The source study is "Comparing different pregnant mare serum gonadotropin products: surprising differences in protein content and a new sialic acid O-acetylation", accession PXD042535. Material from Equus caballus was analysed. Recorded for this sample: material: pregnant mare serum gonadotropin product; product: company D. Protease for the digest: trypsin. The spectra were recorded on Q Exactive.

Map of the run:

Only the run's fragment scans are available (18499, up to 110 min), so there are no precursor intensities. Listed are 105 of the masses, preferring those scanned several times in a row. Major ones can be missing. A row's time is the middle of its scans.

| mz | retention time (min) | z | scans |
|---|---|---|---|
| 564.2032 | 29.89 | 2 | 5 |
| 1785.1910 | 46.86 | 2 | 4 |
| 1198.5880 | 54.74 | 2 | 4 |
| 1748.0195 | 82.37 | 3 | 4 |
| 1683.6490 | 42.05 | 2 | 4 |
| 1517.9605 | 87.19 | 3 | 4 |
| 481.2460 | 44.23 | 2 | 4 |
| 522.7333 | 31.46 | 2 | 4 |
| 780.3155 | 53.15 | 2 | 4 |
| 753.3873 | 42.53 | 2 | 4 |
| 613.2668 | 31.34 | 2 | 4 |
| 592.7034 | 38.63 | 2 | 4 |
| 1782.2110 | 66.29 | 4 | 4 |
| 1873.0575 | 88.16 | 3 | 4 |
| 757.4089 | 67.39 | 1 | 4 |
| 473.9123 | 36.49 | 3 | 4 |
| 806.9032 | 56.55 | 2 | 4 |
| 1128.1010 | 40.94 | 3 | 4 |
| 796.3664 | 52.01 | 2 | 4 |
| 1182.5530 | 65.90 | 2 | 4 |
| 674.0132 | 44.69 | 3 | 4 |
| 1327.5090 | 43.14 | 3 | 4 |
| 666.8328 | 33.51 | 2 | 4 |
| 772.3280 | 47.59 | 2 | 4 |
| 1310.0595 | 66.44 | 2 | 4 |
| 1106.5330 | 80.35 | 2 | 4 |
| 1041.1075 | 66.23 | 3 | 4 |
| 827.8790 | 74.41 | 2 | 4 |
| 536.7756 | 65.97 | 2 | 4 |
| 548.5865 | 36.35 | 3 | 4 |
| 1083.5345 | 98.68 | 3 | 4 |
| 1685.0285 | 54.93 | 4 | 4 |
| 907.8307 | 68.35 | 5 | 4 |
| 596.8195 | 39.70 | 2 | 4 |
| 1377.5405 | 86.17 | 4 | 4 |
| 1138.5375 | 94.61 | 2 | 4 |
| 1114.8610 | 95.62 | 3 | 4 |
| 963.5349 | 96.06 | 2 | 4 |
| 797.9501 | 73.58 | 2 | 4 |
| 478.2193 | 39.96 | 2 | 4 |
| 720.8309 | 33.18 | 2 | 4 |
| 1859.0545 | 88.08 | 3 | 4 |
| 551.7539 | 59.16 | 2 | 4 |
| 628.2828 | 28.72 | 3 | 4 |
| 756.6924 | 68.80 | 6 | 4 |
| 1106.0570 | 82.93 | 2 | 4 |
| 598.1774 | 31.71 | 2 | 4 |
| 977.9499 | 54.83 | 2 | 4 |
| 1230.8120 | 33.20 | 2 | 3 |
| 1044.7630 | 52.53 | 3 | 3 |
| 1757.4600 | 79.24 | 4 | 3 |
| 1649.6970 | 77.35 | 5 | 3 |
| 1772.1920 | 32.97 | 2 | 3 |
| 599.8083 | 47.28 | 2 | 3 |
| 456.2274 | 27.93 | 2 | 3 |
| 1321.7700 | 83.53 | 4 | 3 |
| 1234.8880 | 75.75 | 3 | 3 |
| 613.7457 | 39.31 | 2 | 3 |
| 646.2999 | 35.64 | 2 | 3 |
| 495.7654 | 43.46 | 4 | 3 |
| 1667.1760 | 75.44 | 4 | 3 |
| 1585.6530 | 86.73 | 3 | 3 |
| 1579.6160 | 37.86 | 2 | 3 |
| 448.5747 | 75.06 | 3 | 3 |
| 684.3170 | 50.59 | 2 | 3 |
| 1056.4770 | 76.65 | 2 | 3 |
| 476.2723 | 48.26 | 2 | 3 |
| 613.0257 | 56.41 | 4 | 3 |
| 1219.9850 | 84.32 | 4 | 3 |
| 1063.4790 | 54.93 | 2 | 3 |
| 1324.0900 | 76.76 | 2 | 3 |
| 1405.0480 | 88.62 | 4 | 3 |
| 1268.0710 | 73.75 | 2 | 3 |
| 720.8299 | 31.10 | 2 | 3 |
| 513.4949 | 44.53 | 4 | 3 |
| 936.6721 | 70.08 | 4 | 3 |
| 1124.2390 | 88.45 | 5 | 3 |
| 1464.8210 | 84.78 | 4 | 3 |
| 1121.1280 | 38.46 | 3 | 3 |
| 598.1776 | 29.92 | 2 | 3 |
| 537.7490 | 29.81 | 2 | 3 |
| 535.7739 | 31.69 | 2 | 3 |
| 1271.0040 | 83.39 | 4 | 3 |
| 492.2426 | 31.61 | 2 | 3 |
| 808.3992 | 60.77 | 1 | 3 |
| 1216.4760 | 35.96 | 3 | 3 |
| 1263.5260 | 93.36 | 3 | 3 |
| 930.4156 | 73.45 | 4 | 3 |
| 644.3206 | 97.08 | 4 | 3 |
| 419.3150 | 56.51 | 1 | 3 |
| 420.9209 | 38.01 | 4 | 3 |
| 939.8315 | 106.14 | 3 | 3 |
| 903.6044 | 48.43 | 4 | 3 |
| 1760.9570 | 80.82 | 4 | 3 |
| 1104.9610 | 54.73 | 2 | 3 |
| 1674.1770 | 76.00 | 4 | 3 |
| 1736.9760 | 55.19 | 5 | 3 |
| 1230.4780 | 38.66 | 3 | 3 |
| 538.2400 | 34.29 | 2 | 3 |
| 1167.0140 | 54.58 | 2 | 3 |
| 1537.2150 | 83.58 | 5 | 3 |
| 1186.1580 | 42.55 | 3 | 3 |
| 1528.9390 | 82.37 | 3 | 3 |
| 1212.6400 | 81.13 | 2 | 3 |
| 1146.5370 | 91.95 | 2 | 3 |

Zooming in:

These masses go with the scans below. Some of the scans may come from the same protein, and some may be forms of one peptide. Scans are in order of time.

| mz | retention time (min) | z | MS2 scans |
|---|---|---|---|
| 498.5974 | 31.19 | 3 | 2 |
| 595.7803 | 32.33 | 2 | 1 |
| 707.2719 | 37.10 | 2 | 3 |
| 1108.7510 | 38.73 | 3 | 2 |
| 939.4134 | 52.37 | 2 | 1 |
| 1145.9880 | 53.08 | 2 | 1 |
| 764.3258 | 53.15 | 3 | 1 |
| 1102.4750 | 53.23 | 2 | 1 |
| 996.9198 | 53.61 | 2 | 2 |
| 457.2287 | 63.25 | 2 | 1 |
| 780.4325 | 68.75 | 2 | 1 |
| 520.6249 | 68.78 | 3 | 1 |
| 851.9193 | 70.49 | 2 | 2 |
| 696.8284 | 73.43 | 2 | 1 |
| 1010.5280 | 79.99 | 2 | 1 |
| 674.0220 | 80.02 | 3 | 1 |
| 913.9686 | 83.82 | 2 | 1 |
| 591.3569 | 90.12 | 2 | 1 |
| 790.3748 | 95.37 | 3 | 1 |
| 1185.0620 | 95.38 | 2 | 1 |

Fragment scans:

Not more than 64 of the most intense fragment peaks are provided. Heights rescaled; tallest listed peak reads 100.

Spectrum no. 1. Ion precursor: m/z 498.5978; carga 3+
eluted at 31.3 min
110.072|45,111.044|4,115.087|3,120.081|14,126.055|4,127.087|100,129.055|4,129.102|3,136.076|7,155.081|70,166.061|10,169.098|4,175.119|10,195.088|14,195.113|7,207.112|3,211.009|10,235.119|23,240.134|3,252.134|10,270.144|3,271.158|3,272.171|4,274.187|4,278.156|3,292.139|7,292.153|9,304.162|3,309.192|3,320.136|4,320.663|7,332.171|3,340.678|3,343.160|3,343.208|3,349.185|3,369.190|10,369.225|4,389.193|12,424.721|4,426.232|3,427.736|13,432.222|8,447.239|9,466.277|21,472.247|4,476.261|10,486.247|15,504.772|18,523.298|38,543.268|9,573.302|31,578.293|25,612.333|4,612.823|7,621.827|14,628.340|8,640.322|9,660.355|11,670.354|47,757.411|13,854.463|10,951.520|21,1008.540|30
Top hit: not identified

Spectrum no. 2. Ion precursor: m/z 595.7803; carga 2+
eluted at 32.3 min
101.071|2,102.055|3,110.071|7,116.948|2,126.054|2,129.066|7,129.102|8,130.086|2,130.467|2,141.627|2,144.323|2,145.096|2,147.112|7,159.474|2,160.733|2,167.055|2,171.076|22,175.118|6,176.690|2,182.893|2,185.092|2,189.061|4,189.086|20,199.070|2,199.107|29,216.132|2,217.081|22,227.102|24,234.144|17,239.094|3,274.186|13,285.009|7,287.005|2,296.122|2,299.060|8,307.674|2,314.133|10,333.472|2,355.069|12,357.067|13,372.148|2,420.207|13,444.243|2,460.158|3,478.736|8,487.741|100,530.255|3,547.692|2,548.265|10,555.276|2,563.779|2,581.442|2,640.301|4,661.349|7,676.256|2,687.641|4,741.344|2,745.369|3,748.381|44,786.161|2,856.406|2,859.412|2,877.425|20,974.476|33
Top hit: TDPESLQGESK
Probability correct: 0.99
Protein: Serpin family G member 1 (SERPING1, F7CZW9)
Peak assignments:
immonium Q 101.07
immonium E 102.06
y1-H2O 129.10
y1-NH3 130.09
y1 147.11
a2 189.09
b2-H2O 199.07
int(PE-CO) 199.11
y2-H2O 216.13
b2 217.08
int(PE) 227.10
y2 234.14
b3-H2O 296.12
b3 314.13
y4 420.21
y9-H2O^2+ 478.74
y9^2+ 487.74
y5-H2O 530.26
y5 548.27
int(PESLQ) 555.28
y6 661.35
y7 748.38
y8-H2O 859.41
y8 877.43
y9 974.48

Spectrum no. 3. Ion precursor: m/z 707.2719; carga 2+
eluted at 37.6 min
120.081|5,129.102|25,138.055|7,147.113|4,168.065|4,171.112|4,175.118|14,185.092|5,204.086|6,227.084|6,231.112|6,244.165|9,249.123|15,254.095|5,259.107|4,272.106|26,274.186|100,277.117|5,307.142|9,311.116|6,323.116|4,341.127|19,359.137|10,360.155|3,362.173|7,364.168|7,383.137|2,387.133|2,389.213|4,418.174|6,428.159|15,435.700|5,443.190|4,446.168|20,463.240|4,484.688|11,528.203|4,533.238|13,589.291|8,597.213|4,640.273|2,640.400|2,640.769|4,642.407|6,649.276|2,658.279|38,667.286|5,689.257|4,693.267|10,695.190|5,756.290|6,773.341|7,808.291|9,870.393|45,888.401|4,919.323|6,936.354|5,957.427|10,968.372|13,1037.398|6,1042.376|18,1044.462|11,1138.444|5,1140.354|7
Top hit: unknown

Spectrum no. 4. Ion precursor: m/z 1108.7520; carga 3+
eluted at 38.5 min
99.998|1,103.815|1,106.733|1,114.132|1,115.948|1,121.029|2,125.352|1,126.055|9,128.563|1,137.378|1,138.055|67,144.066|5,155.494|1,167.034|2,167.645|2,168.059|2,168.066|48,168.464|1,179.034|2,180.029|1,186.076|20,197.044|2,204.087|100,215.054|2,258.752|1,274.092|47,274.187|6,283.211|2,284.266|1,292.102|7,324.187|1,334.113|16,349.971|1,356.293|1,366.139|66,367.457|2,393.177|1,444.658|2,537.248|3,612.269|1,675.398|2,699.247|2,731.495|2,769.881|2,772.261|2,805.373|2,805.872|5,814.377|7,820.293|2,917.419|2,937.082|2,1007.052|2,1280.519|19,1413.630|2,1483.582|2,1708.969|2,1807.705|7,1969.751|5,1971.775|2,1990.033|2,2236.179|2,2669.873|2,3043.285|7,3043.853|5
Top hit: not identified

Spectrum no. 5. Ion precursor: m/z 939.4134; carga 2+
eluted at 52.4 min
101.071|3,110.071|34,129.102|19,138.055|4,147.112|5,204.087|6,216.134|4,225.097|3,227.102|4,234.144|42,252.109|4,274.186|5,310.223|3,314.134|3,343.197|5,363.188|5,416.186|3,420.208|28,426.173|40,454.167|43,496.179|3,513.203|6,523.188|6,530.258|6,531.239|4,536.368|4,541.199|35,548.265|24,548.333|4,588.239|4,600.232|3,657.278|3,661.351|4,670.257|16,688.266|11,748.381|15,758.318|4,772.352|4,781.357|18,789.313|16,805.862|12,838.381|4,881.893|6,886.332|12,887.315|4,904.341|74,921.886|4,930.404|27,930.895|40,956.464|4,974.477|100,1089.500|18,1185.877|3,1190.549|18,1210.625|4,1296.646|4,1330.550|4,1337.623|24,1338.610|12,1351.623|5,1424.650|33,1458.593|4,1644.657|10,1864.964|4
Relative to scan 2, this peptide measures about 687.27 Da heavier. Recurring here: scan 2's y1, y2, y4, y5, y6, y7 and y9. Shifted by that mass: that scan's b2 to 904.34 (b8 here).
Top hit: DSNHSFTDPESLQGESK
Probability correct: 0.99
Protein: Serpin family G member 1 (SERPING1, F7CZW9)
Peak assignments:
immonium Q 101.07
immonium H 110.07
y1-H2O 129.10
y1 147.11
y2-H2O 216.13
int(HS) 225.10
int(PE) 227.10
y2 234.14
int(NH) 252.11
int(TDP) 314.13
y3 363.19
y4 420.21
a4 426.17
b4 454.17
a5 513.20
b5-H2O 523.19
y5-H2O 530.26
y5-NH3 531.24
b5 541.20
y5 548.27
b11-H2O^2+ 600.23
y6 661.35
b6-H2O 670.26
b6 688.27
y7 748.38
b14^2+ 758.32
y14-H2O^2+ 772.35
y14^2+ 781.36
b7 789.31
y15^2+ 838.38
y16^2+ 881.89
b8-H2O 886.33
b8-NH3 887.32
b8 904.34
parent-H2O^2+ 930.40
parent-NH3^2+ 930.90
y9-H2O 956.46
y9 974.48
y10 1089.50
y11 1190.55
b12 1330.55
y12 1337.62
y13 1424.65

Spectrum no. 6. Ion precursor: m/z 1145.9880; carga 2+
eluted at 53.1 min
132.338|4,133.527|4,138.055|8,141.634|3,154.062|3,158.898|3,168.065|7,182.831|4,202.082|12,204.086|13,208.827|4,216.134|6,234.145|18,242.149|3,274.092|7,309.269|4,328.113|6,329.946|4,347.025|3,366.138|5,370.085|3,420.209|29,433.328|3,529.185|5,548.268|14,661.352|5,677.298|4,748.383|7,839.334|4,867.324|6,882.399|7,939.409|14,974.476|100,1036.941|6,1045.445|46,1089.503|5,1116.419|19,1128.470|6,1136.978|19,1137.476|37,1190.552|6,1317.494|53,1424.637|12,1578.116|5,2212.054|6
Against scan 5, this peptide measures about 413.15 Da heavier. Shared peaks include scan 5's y4, y5, y6, y7, y9, y10, y11 and y13. Moved by the same mass: that scan's b4 to 867.32 (b8 here), b8 to 1317.49 (b12 here).
Top hit: SNPDDSNHSFTDPESLQGESK
Probability correct: 0.99
Protein: Serpin family G member 1 (SERPING1, F7CZW9)
Peak assignments:
b2 202.08
y2-H2O 216.13
y2 234.15
int(LQ) 242.15
int(PDD) 328.11
y4 420.21
b5 529.19
y5 548.27
y6 661.35
y7 748.38
b8 867.32
y17^2+ 939.41
y9 974.48
y19-NH3^2+ 1036.94
y19^2+ 1045.45
y10 1089.50
parent-H2O^2+ 1136.98
parent-NH3^2+ 1137.48
y11 1190.55
b12 1317.49
y13 1424.64

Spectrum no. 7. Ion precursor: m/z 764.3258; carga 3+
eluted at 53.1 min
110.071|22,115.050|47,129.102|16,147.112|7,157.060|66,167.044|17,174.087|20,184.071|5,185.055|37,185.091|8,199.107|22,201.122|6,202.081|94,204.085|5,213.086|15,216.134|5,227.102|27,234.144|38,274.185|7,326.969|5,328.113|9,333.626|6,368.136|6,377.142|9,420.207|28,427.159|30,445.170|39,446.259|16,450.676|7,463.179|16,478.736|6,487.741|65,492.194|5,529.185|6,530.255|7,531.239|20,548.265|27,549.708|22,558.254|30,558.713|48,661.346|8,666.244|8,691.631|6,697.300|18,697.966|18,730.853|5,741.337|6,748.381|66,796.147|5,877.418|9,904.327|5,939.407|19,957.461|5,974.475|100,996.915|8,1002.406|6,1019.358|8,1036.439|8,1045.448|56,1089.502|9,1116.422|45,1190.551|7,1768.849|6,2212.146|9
Same neutral mass as scan 6, at another charge and at about the same time. Shared peaks include scan 6's y5, y6, y7, y9, y10, y11, y17^2+ and y19^2+.
Top hit: SNPDDSNHSFTDPESLQGESK
Probability correct: 0.99
Protein: Serpin family G member 1 (SERPING1, F7CZW9)
Peak assignments:
immonium H 110.07
y1-H2O 129.10
y1 147.11
a2 174.09
b2-H2O 184.07
b2-NH3 185.06
int(PD-CO) 185.09
int(PE-CO) 199.11
int(SL) 201.12
b2 202.08
int(PD) 213.09
y2-H2O 216.13
int(PE) 227.10
y2 234.14
int(PDD) 328.11
y4 420.21
y9-H2O^2+ 478.74
y9^2+ 487.74
b5 529.19
y5-H2O 530.26
y5-NH3 531.24
y5 548.27
y6 661.35
int(PDDSNH) 666.24
y19^3+ 697.30
y7 748.38
y8 877.42
y17^2+ 939.41
y9 974.48
y18^2+ 996.92
y19-H2O^2+ 1036.44
y19^2+ 1045.45
y10 1089.50
y11 1190.55

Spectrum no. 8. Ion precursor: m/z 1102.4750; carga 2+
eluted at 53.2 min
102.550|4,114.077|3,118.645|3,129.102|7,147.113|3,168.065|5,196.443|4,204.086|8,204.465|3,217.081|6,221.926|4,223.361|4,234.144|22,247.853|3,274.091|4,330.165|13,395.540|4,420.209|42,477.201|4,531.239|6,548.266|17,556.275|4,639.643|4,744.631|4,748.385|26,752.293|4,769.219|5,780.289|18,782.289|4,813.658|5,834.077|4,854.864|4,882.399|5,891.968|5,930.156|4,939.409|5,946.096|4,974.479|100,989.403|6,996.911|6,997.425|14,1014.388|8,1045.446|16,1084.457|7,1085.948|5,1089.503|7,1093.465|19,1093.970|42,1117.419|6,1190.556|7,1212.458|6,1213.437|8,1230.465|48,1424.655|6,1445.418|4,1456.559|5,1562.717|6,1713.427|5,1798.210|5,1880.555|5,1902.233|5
Relative to scan 7, this peptide measures about 87.02 Da lighter. Shared peaks include that scan's y4, y5, y7, y9, y10, y11, y17^2+ and y19^2+.
Top hit: NPDDSNHSFTDPESLQGESK
Probability correct: 0.99
Protein: Serpin family G member 1 (SERPING1, F7CZW9)
Peak assignments:
y1-H2O 129.10
y1 147.11
int(TD) 217.08
y2 234.14
int(ESL) 330.17
y4 420.21
y5-NH3 531.24
y5 548.27
y7 748.39
a7 752.29
b7 780.29
y17^2+ 939.41
y9 974.48
b9 1014.39
y19^2+ 1045.45
y10 1089.50
parent-H2O^2+ 1093.47
parent-H2O^2+ 13C 1093.97
y11 1190.56
b11-H2O 1212.46
b11-NH3 1213.44
b11 1230.47
y13 1424.66
b13 1456.56

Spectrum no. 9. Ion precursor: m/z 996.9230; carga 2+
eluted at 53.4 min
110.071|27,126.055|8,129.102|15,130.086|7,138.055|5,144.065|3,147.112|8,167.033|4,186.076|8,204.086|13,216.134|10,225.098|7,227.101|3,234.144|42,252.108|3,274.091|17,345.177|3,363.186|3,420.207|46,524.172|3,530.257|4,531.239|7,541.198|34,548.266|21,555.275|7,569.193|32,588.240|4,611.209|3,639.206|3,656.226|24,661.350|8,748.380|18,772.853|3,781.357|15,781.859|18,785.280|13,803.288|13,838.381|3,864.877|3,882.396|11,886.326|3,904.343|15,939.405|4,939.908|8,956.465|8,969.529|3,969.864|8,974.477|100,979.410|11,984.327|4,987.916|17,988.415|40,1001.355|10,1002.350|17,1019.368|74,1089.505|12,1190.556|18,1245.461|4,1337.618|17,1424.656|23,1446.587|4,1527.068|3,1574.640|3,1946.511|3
Relative to scan 5, this peptide measures about 115.02 Da heavier. Shared peaks include scan 5's y7, y9, y10, y11, y12, y13, y14^2+ and y15^2+. Moved by the same mass: that scan's b4 to 569.19 (b5 here), b5 to 656.23 (b6 here), b6 to 803.29 (b7 here), b7 to 904.34 (b8 here), b8 to 1019.37 (b9 here).
Top hit: DDSNHSFTDPESLQGESK
Probability correct: 0.99
Protein: Serpin family G member 1 (SERPING1, F7CZW9)
Peak assignments:
immonium H 110.07
y1-H2O 129.10
y1-NH3 130.09
y1 147.11
y2-H2O 216.13
int(HS) 225.10
int(PE) 227.10
y2 234.14
int(NH) 252.11
y3-H2O 345.18
y3 363.19
y4 420.21
y5-H2O 530.26
y5-NH3 531.24
a5 541.20
y5 548.27
int(PESLQ) 555.28
b5 569.19
b6 656.23
y6 661.35
y7 748.38
y14^2+ 781.36
y14^2+ 13C 781.86
b7-H2O 785.28
b7 803.29
y15^2+ 838.38
b8-H2O 886.33
b8 904.34
y17^2+ 939.41
y17^2+ 13C 939.91
y9-H2O 956.47
y9 974.48
parent-H2O^2+ 987.92
parent-NH3^2+ 988.42
b9-H2O 1001.36
b9-NH3 1002.35
b9 1019.37
y10 1089.51
y11 1190.56
b11 1245.46
y12 1337.62
y13 1424.66

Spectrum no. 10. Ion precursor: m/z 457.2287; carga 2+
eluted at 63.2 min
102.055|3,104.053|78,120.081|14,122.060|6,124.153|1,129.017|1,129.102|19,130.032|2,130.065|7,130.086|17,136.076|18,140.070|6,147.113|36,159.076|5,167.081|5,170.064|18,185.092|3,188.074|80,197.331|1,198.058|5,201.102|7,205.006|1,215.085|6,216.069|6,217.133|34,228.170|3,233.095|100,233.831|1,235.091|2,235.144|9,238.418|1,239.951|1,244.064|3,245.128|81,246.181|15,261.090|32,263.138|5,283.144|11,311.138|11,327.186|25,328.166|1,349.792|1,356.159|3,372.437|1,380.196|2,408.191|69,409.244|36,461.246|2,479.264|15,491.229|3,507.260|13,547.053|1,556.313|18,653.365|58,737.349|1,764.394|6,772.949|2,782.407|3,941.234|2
Top hit: MEPFYVK
Probability correct: 0.99
Protein: Serpin family G member 1 (SERPING1, F7CZW9)
Peak assignments:
immonium E 102.06
immonium M 104.05
immonium F 120.08
y1-H2O 129.10
y1-NH3 130.09
immonium Y 136.08
y1 147.11
int(PF-CO) 217.13
y2-H2O 228.17
a2 233.10
int(YV-CO) 235.14
int(PF) 245.13
y2 246.18
b2 261.09
int(YV) 263.14
int(FY-CO) 283.14
int(FY) 311.14
y5^2+ 327.19
int(PFY) 408.19
y3 409.24
int(PFYV) 507.26
y4 556.31
y5 653.37
y6-H2O 764.39
y6 782.41

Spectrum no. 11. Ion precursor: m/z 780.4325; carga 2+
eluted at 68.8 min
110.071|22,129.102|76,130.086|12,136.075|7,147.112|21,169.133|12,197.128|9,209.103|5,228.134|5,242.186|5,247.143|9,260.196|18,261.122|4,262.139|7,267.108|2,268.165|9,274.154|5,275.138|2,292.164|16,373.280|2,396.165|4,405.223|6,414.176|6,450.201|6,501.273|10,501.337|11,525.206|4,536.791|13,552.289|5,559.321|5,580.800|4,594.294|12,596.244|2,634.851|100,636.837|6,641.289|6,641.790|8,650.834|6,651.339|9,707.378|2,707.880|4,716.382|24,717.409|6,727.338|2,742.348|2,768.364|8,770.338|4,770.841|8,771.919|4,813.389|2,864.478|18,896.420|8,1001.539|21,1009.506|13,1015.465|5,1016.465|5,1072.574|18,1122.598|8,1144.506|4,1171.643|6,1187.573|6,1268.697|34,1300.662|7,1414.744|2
Top hit: KYPVAHFTDQILK
Probability correct: 0.99
Protein: Serpin family G member 1 (SERPING1, F7CZW9)
Peak assignments:
immonium H 110.07
y1-H2O 129.10
y1-NH3 130.09
immonium Y 136.08
y1 147.11
int(PV-CO) 169.13
int(PV) 197.13
int(AH) 209.10
y2-H2O 242.19
y2 260.20
int(YP) 261.12
int(PVA) 268.17
b2-H2O 274.15
b2-NH3 275.14
b2 292.16
y3 373.28
int(PVAH) 405.22
y8^2+ 501.27
y4 501.34
y9^2+ 536.79
int(PVAHF) 552.29
b5 559.32
b10^2+ 594.29
y11^2+ 634.85
b11^2+ 650.83
b11^2+ 13C 651.34
b12^2+ 707.38
y12^2+ 716.38
y6 717.41
parent-NH3^2+ 771.92
y7 864.48
y8 1001.54
y9 1072.57
y10 1171.64
b10 1187.57
y11 1268.70
b11 1300.66
y12-NH3 1414.74

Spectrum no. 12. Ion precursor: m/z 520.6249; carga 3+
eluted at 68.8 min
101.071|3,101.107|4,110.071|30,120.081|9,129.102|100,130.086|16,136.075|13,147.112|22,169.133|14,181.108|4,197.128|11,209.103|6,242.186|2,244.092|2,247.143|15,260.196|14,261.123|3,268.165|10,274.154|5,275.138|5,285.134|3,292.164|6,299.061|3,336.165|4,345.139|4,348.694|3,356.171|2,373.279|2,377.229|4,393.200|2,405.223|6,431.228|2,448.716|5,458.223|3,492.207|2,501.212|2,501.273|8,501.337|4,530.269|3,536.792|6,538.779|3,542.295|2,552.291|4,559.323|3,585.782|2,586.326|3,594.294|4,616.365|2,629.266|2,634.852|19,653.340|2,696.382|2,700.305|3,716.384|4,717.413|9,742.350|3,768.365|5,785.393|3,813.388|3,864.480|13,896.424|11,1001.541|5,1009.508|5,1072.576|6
The same neutral mass as scan 11, at another charge and at about the same time. Recurring here: that scan's y6, y7, y8, y8^2+, y9, y9^2+, y11^2+ and y12^2+.
Top hit: KYPVAHFTDQILK
Probability correct: 0.99
Protein: Serpin family G member 1 (SERPING1, F7CZW9)
Peak assignments:
immonium Q 101.07
a1 101.11
immonium H 110.07
immonium F 120.08
y1-H2O 129.10
y1-NH3 130.09
immonium Y 136.08
y1 147.11
int(PV-CO) 169.13
int(AH-CO) 181.11
int(PV) 197.13
int(AH) 209.10
y2-H2O 242.19
int(DQ) 244.09
y2 260.20
int(YP) 261.12
int(PVA) 268.17
b2-H2O 274.15
b2-NH3 275.14
int(HF) 285.13
b2 292.16
int(TDQ) 345.14
b6^2+ 348.69
int(AHF) 356.17
y3 373.28
int(PVAH) 405.22
int(YPVA) 431.23
int(TDQI) 458.22
int(FTDQ) 492.21
int(HFTD) 501.21
y8^2+ 501.27
y4 501.34
b9^2+ 530.27
y9^2+ 536.79
b5-NH3 542.30
int(PVAHF) 552.29
b5 559.32
b10-NH3^2+ 585.78
y10^2+ 586.33
b10^2+ 594.29
y5 616.37
y11^2+ 634.85
int(PVAHFT) 653.34
b6 696.38
y12^2+ 716.38
y6 717.41
y7 864.48
y8 1001.54
y9 1072.58

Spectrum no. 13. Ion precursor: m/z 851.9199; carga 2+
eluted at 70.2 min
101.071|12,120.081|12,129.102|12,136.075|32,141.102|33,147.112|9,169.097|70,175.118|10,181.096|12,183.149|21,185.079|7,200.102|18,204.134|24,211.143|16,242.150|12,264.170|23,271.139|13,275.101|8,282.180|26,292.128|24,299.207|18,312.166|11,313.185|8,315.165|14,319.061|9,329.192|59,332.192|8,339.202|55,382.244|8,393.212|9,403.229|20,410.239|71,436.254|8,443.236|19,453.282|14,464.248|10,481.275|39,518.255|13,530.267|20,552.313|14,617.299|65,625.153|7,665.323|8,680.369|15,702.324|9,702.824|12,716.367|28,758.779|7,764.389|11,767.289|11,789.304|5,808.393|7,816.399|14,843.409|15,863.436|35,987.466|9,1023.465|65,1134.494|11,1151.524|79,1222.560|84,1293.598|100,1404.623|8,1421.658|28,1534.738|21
Top hit: APLQAAQC(cam)FVSSNPGR
Probability correct: 0.99
Protein: Neuronal growth regulator 1 (NEGR1, A0A9L0T9P4)
Peak assignments:
immonium Q 101.07
immonium F 120.08
a2 141.10
b2 169.10
y1 175.12
int(PL-CO) 183.15
int(QA) 200.10
int(PL) 211.14
int(LQ) 242.15
b3-H2O 264.17
int(QAA) 271.14
b3 282.18
y3-NH3 312.17
int(LQA) 313.19
y3 329.19
int(PLQ) 339.20
a4 382.24
b4-NH3 393.21
b4 410.24
y4 443.24
a5 453.28
b5-NH3 464.25
b5 481.28
y5 530.27
b6 552.31
y6 617.30
b7 680.37
y13-H2O^2+ 702.32
y13-NH3^2+ 702.82
y7 716.37
y15^2+ 816.40
parent-NH3^2+ 843.41
y8 863.44
b9 987.47
y9 1023.47
y10-NH3 1134.49
y10 1151.52
y11 1222.56
y12 1293.60
y13-NH3 1404.62
y13 1421.66
y14 1534.74

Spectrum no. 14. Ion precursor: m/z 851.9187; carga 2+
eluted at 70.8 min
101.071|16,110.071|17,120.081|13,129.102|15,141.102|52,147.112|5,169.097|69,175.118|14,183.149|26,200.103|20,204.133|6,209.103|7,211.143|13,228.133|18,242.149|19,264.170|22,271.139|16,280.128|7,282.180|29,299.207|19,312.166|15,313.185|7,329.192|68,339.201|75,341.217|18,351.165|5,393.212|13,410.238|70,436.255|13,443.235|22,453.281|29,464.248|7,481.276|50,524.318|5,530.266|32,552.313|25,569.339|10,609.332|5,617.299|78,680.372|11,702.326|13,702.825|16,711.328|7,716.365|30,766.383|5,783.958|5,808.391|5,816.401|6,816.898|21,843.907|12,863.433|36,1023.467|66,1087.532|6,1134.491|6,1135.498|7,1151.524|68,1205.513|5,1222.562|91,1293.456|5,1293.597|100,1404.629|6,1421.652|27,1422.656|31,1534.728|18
Same precursor as scan 13. The peaks in common include that scan's y8, y9, y10, y11, y12, y13, y14 and y15^2+.
Top hit: APLQAAQC(cam)FVSSNPGR
Probability correct: 0.99
Protein: Neuronal growth regulator 1 (NEGR1, A0A9L0T9P4)
Peak assignments:
immonium Q 101.07
immonium F 120.08
a2 141.10
b2 169.10
y1 175.12
int(PL-CO) 183.15
int(QA) 200.10
int(PL) 211.14
int(LQ) 242.15
b3-H2O 264.17
int(QAA) 271.14
b3 282.18
y3-NH3 312.17
int(LQA) 313.19
y3 329.19
int(PLQ) 339.20
b4-NH3 393.21
b4 410.24
y4 443.24
a5 453.28
b5-NH3 464.25
b5 481.28
a6 524.32
y5 530.27
b6 552.31
int(PLQAAQ) 609.33
y6 617.30
b7 680.37
y13-H2O^2+ 702.33
y13-NH3^2+ 702.83
y13^2+ 711.33
y7 716.37
y15^2+ 816.40
y8 863.43
y9 1023.47
y10-NH3 1134.49
y10-NH3 13C 1135.50
y10 1151.52
y11 1222.56
y12 1293.60
y13-NH3 1404.63
y13 1421.65
y13 13C 1422.66
y14 1534.73

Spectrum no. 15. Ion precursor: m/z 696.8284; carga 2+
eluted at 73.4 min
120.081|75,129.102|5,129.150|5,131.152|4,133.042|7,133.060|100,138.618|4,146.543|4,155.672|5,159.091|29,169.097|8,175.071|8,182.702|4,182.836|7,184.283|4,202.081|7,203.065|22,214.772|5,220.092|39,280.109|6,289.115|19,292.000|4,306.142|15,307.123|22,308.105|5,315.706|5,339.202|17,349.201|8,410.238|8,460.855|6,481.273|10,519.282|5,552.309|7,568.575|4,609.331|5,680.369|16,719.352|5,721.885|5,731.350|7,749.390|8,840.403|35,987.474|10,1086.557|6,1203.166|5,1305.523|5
Relative to scan 14, the neutral mass is about 310.18 Da lighter. The peaks in common include scan 14's b2, b4, b5, b6 and b7. Shifted by that mass: that scan's y5 to 220.09 (y2 here), y6 to 307.12 (y3 here).
Top hit: APLQAAQC(cam)FVSSN
Probability correct: 0.90
Protein: Neuronal growth regulator 1 (NEGR1, A0A9L0T9P4)
Peak assignments:
immonium F 120.08
immonium C(cam) 133.04
y1 133.06
b2 169.10
int(SS) 175.07
y2-H2O 202.08
y2-NH3 203.07
y2 220.09
int(C(cam)F-CO) 280.11
y3-H2O 289.12
y3 307.12
int(C(cam)F) 308.11
int(PLQ) 339.20
b4 410.24
b5 481.27
b6 552.31
int(PLQAAQ) 609.33
b7 680.37
b8 840.40
b9 987.47

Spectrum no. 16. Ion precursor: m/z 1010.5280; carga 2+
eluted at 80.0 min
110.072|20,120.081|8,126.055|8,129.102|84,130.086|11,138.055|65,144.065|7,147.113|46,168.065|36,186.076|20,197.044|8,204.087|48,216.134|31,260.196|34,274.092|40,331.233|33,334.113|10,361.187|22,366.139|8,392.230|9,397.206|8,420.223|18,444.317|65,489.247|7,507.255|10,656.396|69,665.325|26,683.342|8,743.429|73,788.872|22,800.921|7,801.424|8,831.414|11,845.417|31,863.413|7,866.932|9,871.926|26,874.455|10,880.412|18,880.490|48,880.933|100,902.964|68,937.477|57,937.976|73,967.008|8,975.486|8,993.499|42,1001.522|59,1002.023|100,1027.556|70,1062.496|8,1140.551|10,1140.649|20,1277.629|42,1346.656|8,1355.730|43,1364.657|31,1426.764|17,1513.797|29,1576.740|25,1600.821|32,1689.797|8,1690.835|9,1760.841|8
Top hit: SKGFSSASQIFHSPDLAIK
Probability correct: 0.99
Protein: Serpin family G member 1 (SERPING1, F7CZW9)
Peak assignments:
immonium H 110.07
immonium F 120.08
y1-H2O 129.10
y1-NH3 130.09
y1 147.11
b2 216.13
y2 260.20
y3 331.23
a4 392.23
int(PDLA) 397.21
b4 420.22
y4 444.32
b5-H2O 489.25
b5 507.26
y6 656.40
b7 665.33
y7 743.43
b15^2+ 788.87
y15^2+ 800.92
y15^2+ 13C 801.42
b16^2+ 845.42
b17-H2O^2+ 871.93
y16^2+ 874.46
b9 880.41
y8 880.49
b17^2+ 880.93
y17^2+ 902.96
b18^2+ 937.48
b18^2+ 13C 937.98
y18^2+ 967.01
b10-H2O 975.49
b10 993.50
parent-H2O^2+ 1001.52
parent-NH3^2+ 1002.02
y9 1027.56
y10 1140.65
b12 1277.63
b13-H2O 1346.66
y12 1355.73
b13 1364.66
y13 1426.76
y14 1513.80
b15 1576.74
y15 1600.82
b17 1760.84

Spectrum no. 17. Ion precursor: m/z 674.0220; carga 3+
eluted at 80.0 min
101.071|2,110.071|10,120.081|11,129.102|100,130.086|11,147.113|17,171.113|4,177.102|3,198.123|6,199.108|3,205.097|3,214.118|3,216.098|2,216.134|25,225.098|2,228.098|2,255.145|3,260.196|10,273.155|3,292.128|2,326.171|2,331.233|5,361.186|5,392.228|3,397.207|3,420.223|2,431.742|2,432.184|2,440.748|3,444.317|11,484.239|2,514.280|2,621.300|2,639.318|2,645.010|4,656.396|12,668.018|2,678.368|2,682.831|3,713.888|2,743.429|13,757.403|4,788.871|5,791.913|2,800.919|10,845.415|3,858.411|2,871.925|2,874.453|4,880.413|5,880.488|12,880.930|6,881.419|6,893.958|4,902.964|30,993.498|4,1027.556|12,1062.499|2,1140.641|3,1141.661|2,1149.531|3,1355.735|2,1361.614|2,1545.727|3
The same neutral mass as scan 16, at another charge and at about the same time. Shared peaks include that scan's y7, y8, y9, y10, y12, y15^2+, y16^2+ and y17^2+.
Top hit: SKGFSSASQIFHSPDLAIK
Probability correct: 0.99
Protein: Serpin family G member 1 (SERPING1, F7CZW9)
Peak assignments:
immonium Q 101.07
immonium H 110.07
immonium F 120.08
y1-H2O 129.10
y1-NH3 130.09
y1 147.11
int(GF-CO) 177.10
b2-H2O 198.12
b2-NH3 199.11
int(GF) 205.10
int(SQ) 216.10
b2 216.13
int(HS) 225.10
b3-H2O 255.15
y2 260.20
b3 273.16
int(GFS) 292.13
int(PDL) 326.17
y3 331.23
a4 392.23
int(PDLA) 397.21
b4 420.22
y8-H2O^2+ 431.74
y8^2+ 440.75
y4 444.32
y9^2+ 514.28
b12^2+ 639.32
y18^3+ 645.01
y6 656.40
parent-H2O^3+ 668.02
y12^2+ 678.37
b13^2+ 682.83
y13^2+ 713.89
y7 743.43
y14^2+ 757.40
b15^2+ 788.87
y15-H2O^2+ 791.91
y15^2+ 800.92
b16^2+ 845.42
b17-H2O^2+ 871.93
y16^2+ 874.45
b9 880.41
y8 880.49
b17^2+ 880.93
y17-H2O^2+ 893.96
y17^2+ 902.96
b10 993.50
y9 1027.56
y10 1140.64
y12 1355.74

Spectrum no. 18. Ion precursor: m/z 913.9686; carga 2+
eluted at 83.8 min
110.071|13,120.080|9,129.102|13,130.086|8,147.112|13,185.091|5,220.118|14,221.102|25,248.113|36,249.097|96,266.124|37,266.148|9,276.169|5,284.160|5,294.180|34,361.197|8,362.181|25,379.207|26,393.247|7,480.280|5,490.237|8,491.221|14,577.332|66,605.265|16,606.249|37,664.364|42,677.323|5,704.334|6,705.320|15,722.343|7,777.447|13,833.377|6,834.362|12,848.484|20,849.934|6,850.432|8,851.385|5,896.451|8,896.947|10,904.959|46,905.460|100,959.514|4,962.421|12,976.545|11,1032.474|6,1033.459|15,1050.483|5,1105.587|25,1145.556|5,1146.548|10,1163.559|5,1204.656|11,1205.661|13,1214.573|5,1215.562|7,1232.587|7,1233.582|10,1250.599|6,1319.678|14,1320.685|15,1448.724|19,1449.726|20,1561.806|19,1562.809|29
Top hit: QHLEDVEQALSPSVFK
Probability correct: 0.99
Protein: Serpin family G member 1 (SERPING1, F7CZW9)
Peak assignments:
immonium H 110.07
immonium F 120.08
y1-H2O 129.10
y1-NH3 130.09
y1 147.11
int(SP) 185.09
b2-H2O 248.11
b2-NH3 249.10
b2 266.12
int(PSV-H2O) 266.15
y2-H2O 276.17
int(PSV) 284.16
y2 294.18
b3-H2O 361.20
b3-NH3 362.18
b3 379.21
y3 393.25
y4 480.28
b4-NH3 491.22
y5 577.33
b5-H2O 605.27
b5-NH3 606.25
y6 664.36
b6-H2O 704.33
b6-NH3 705.32
b6 722.34
y7 777.45
b7-H2O 833.38
b7-NH3 834.36
y8 848.48
y15^2+ 849.93
y15^2+ 13C 850.43
b7 851.39
parent-H2O^2+ 904.96
parent-NH3^2+ 905.46
y9-NH3 959.51
b8-NH3 962.42
y9 976.55
b9-H2O 1032.47
b9-NH3 1033.46
b9 1050.48
y10 1105.59
b10-H2O 1145.56
b10-NH3 1146.55
b10 1163.56
y11 1204.66
y11 13C 1205.66
b11-H2O 1232.59
b11 1250.60
y12 1319.68
y12 13C 1320.69
y13 1448.72
y13 13C 1449.73
y14 1561.81
y14 13C 1562.81

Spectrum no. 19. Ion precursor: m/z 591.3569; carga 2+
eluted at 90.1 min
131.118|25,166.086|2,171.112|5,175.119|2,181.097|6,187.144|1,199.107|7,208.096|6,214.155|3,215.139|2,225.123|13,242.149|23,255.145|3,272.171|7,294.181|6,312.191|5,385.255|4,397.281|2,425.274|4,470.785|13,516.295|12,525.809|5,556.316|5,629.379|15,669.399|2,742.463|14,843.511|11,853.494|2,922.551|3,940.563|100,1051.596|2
Top hit: IQPTLLMIPR
Probability correct: 0.99
Protein: Serpin family G member 1 (SERPING1, F7CZW9)
Peak assignments:
int(PT-CO) 171.11
y1 175.12
int(PT-H2O) 181.10
int(TL-CO) 187.14
int(PT) 199.11
a2 214.16
int(TL) 215.14
b2-NH3 225.12
b2 242.15
y2-NH3 255.15
y2 272.17
int(PTL-H2O) 294.18
int(PTL) 312.19
y3 385.26
int(PTLL) 425.27
y8^2+ 470.79
y4 516.30
y9-H2O^2+ 525.81
int(PTLLM) 556.32
y5 629.38
int(PTLLMI) 669.40
y6 742.46
y7 843.51
y8-H2O 922.55
y8 940.56
y9-NH3 1051.60

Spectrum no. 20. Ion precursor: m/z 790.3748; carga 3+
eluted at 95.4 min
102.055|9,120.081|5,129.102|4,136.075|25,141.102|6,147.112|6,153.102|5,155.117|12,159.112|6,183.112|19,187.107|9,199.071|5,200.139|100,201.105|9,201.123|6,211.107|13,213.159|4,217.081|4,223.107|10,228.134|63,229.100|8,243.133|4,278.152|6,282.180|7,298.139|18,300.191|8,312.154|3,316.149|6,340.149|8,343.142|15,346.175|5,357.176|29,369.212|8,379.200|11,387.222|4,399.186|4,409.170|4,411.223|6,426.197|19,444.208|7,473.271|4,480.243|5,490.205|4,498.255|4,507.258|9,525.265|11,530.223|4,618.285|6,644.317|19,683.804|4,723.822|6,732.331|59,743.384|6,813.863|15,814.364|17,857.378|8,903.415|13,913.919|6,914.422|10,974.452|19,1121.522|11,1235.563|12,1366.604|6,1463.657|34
Top hit: NLESVLSYPMNFAC(cam)VHQTMK
Probability correct: 0.99
Protein: Serpin family G member 1 (SERPING1, F7CZW9)
Peak assignments:
immonium E 102.06
immonium F 120.08
y1-H2O 129.10
immonium Y 136.08
y1 147.11
int(SV-CO) 159.11
int(LS-H2O) 183.11
int(SV) 187.11
int(ES-H2O) 199.07
a2 200.14
int(PM-CO) 201.11
int(LS) 201.12
b2-NH3 211.11
int(VL) 213.16
int(ES) 217.08
b2 228.13
int(PM) 229.10
int(LE) 243.13
y2 278.15
int(SVL-H2O) 282.18
int(ESV-H2O) 298.14
int(SVL) 300.19
int(ESV) 316.15
b3-NH3 340.15
int(PMN) 343.14
b3 357.18
y3 379.20
int(SVLS) 387.22
b4-H2O 426.20
b4 444.21
y4 507.26
b5-H2O 525.27
y10^2+ 618.29
y5 644.32
y11^2+ 683.80
y12-NH3^2+ 723.82
y12^2+ 732.33
b7 743.38
y13^2+ 813.86
y13^2+ 13C 814.36
y14^2+ 857.38
y7 903.42
y15^2+ 913.92
y15^2+ 13C 914.42
y8 974.45
y9 1121.52
y10 1235.56
y11 1366.60
y12 1463.66

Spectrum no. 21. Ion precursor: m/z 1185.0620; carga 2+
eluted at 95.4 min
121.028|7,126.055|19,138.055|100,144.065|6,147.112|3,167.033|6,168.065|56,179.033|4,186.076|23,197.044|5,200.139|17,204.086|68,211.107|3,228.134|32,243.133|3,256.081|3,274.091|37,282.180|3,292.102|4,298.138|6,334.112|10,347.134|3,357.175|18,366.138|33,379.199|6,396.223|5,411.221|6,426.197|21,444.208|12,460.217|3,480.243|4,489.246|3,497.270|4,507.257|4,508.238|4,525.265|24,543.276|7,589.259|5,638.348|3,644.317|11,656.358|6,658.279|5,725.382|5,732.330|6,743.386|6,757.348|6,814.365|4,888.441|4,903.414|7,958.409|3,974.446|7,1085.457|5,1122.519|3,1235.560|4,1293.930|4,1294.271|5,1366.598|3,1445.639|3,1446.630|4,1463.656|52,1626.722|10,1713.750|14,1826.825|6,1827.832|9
Same neutral mass as scan 20, in a different charge state and at about the same time. Recurring here: scan 20's y4, y5, y7, y8, y10, y11, y12 and y12^2+.
Top hit: NLESVLSYPMNFAC(cam)VHQTMK
Probability correct: 0.99
Protein: Serpin family G member 1 (SERPING1, F7CZW9)
Peak assignments:
y1 147.11
a2 200.14
b2-NH3 211.11
b2 228.13
b3 357.18
y3 379.20
b4-H2O 426.20
b4 444.21
y4-H2O 489.25
y4 507.26
b5-H2O 525.27
b5 543.28
b6-H2O 638.35
y5 644.32
b6 656.36
b7-H2O 725.38
y12^2+ 732.33
b7 743.39
b8-H2O 888.44
y7 903.41
y8 974.45
y10 1235.56
y11 1366.60
y12-H2O 1445.64
y12-NH3 1446.63
y12 1463.66
b14 1626.72
y14 1713.75
y15 1826.83
y15 13C 1827.83

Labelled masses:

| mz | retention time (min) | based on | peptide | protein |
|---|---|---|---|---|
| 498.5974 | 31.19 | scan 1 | no label | - |
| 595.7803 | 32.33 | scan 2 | TDPESLQGESK | SERPING1 |
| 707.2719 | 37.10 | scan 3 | no label | - |
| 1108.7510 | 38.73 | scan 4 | no label | - |
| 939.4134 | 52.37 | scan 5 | DSNHSFTDPESLQGESK | SERPING1 |
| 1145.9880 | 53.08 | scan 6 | SNPDDSNHSFTDPESLQGESK | SERPING1 |
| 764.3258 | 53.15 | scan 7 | SNPDDSNHSFTDPESLQGESK | SERPING1 |
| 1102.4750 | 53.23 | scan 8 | NPDDSNHSFTDPESLQGESK | SERPING1 |
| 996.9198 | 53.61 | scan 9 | DDSNHSFTDPESLQGESK | SERPING1 |
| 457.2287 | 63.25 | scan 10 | MEPFYVK | SERPING1 |
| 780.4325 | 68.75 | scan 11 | KYPVAHFTDQILK | SERPING1 |
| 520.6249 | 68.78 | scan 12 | KYPVAHFTDQILK | SERPING1 |
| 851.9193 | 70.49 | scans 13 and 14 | APLQAAQC(cam)FVSSNPGR | NEGR1 |
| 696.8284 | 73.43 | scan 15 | APLQAAQC(cam)FVSSN | NEGR1 |
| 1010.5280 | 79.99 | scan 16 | SKGFSSASQIFHSPDLAIK | SERPING1 |
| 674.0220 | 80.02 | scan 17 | SKGFSSASQIFHSPDLAIK | SERPING1 |
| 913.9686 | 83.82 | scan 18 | QHLEDVEQALSPSVFK | SERPING1 |
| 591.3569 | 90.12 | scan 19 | IQPTLLMIPR | SERPING1 |
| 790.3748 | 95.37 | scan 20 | NLESVLSYPMNFAC(cam)VHQTMK | SERPING1 |
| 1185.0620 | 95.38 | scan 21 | NLESVLSYPMNFAC(cam)VHQTMK | SERPING1 |

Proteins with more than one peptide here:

- Scans 2, 5, 6, 7, 8, 9, 10, 11, 12, 16, 17, 18, 19, 20 and 21: 11 peptides of Serpin family G member 1 (SERPING1, F7CZW9). These scans cover residues 115-135, 260-279, 283-301, 378-384, 397-409, 433-448 and 459-468 of its 568 residues.
- Scans 13, 14 and 15: 2 peptides of Neuronal growth regulator 1 (NEGR1, A0A9L0T9P4). These scans cover residues 326-341 of its 358 residues.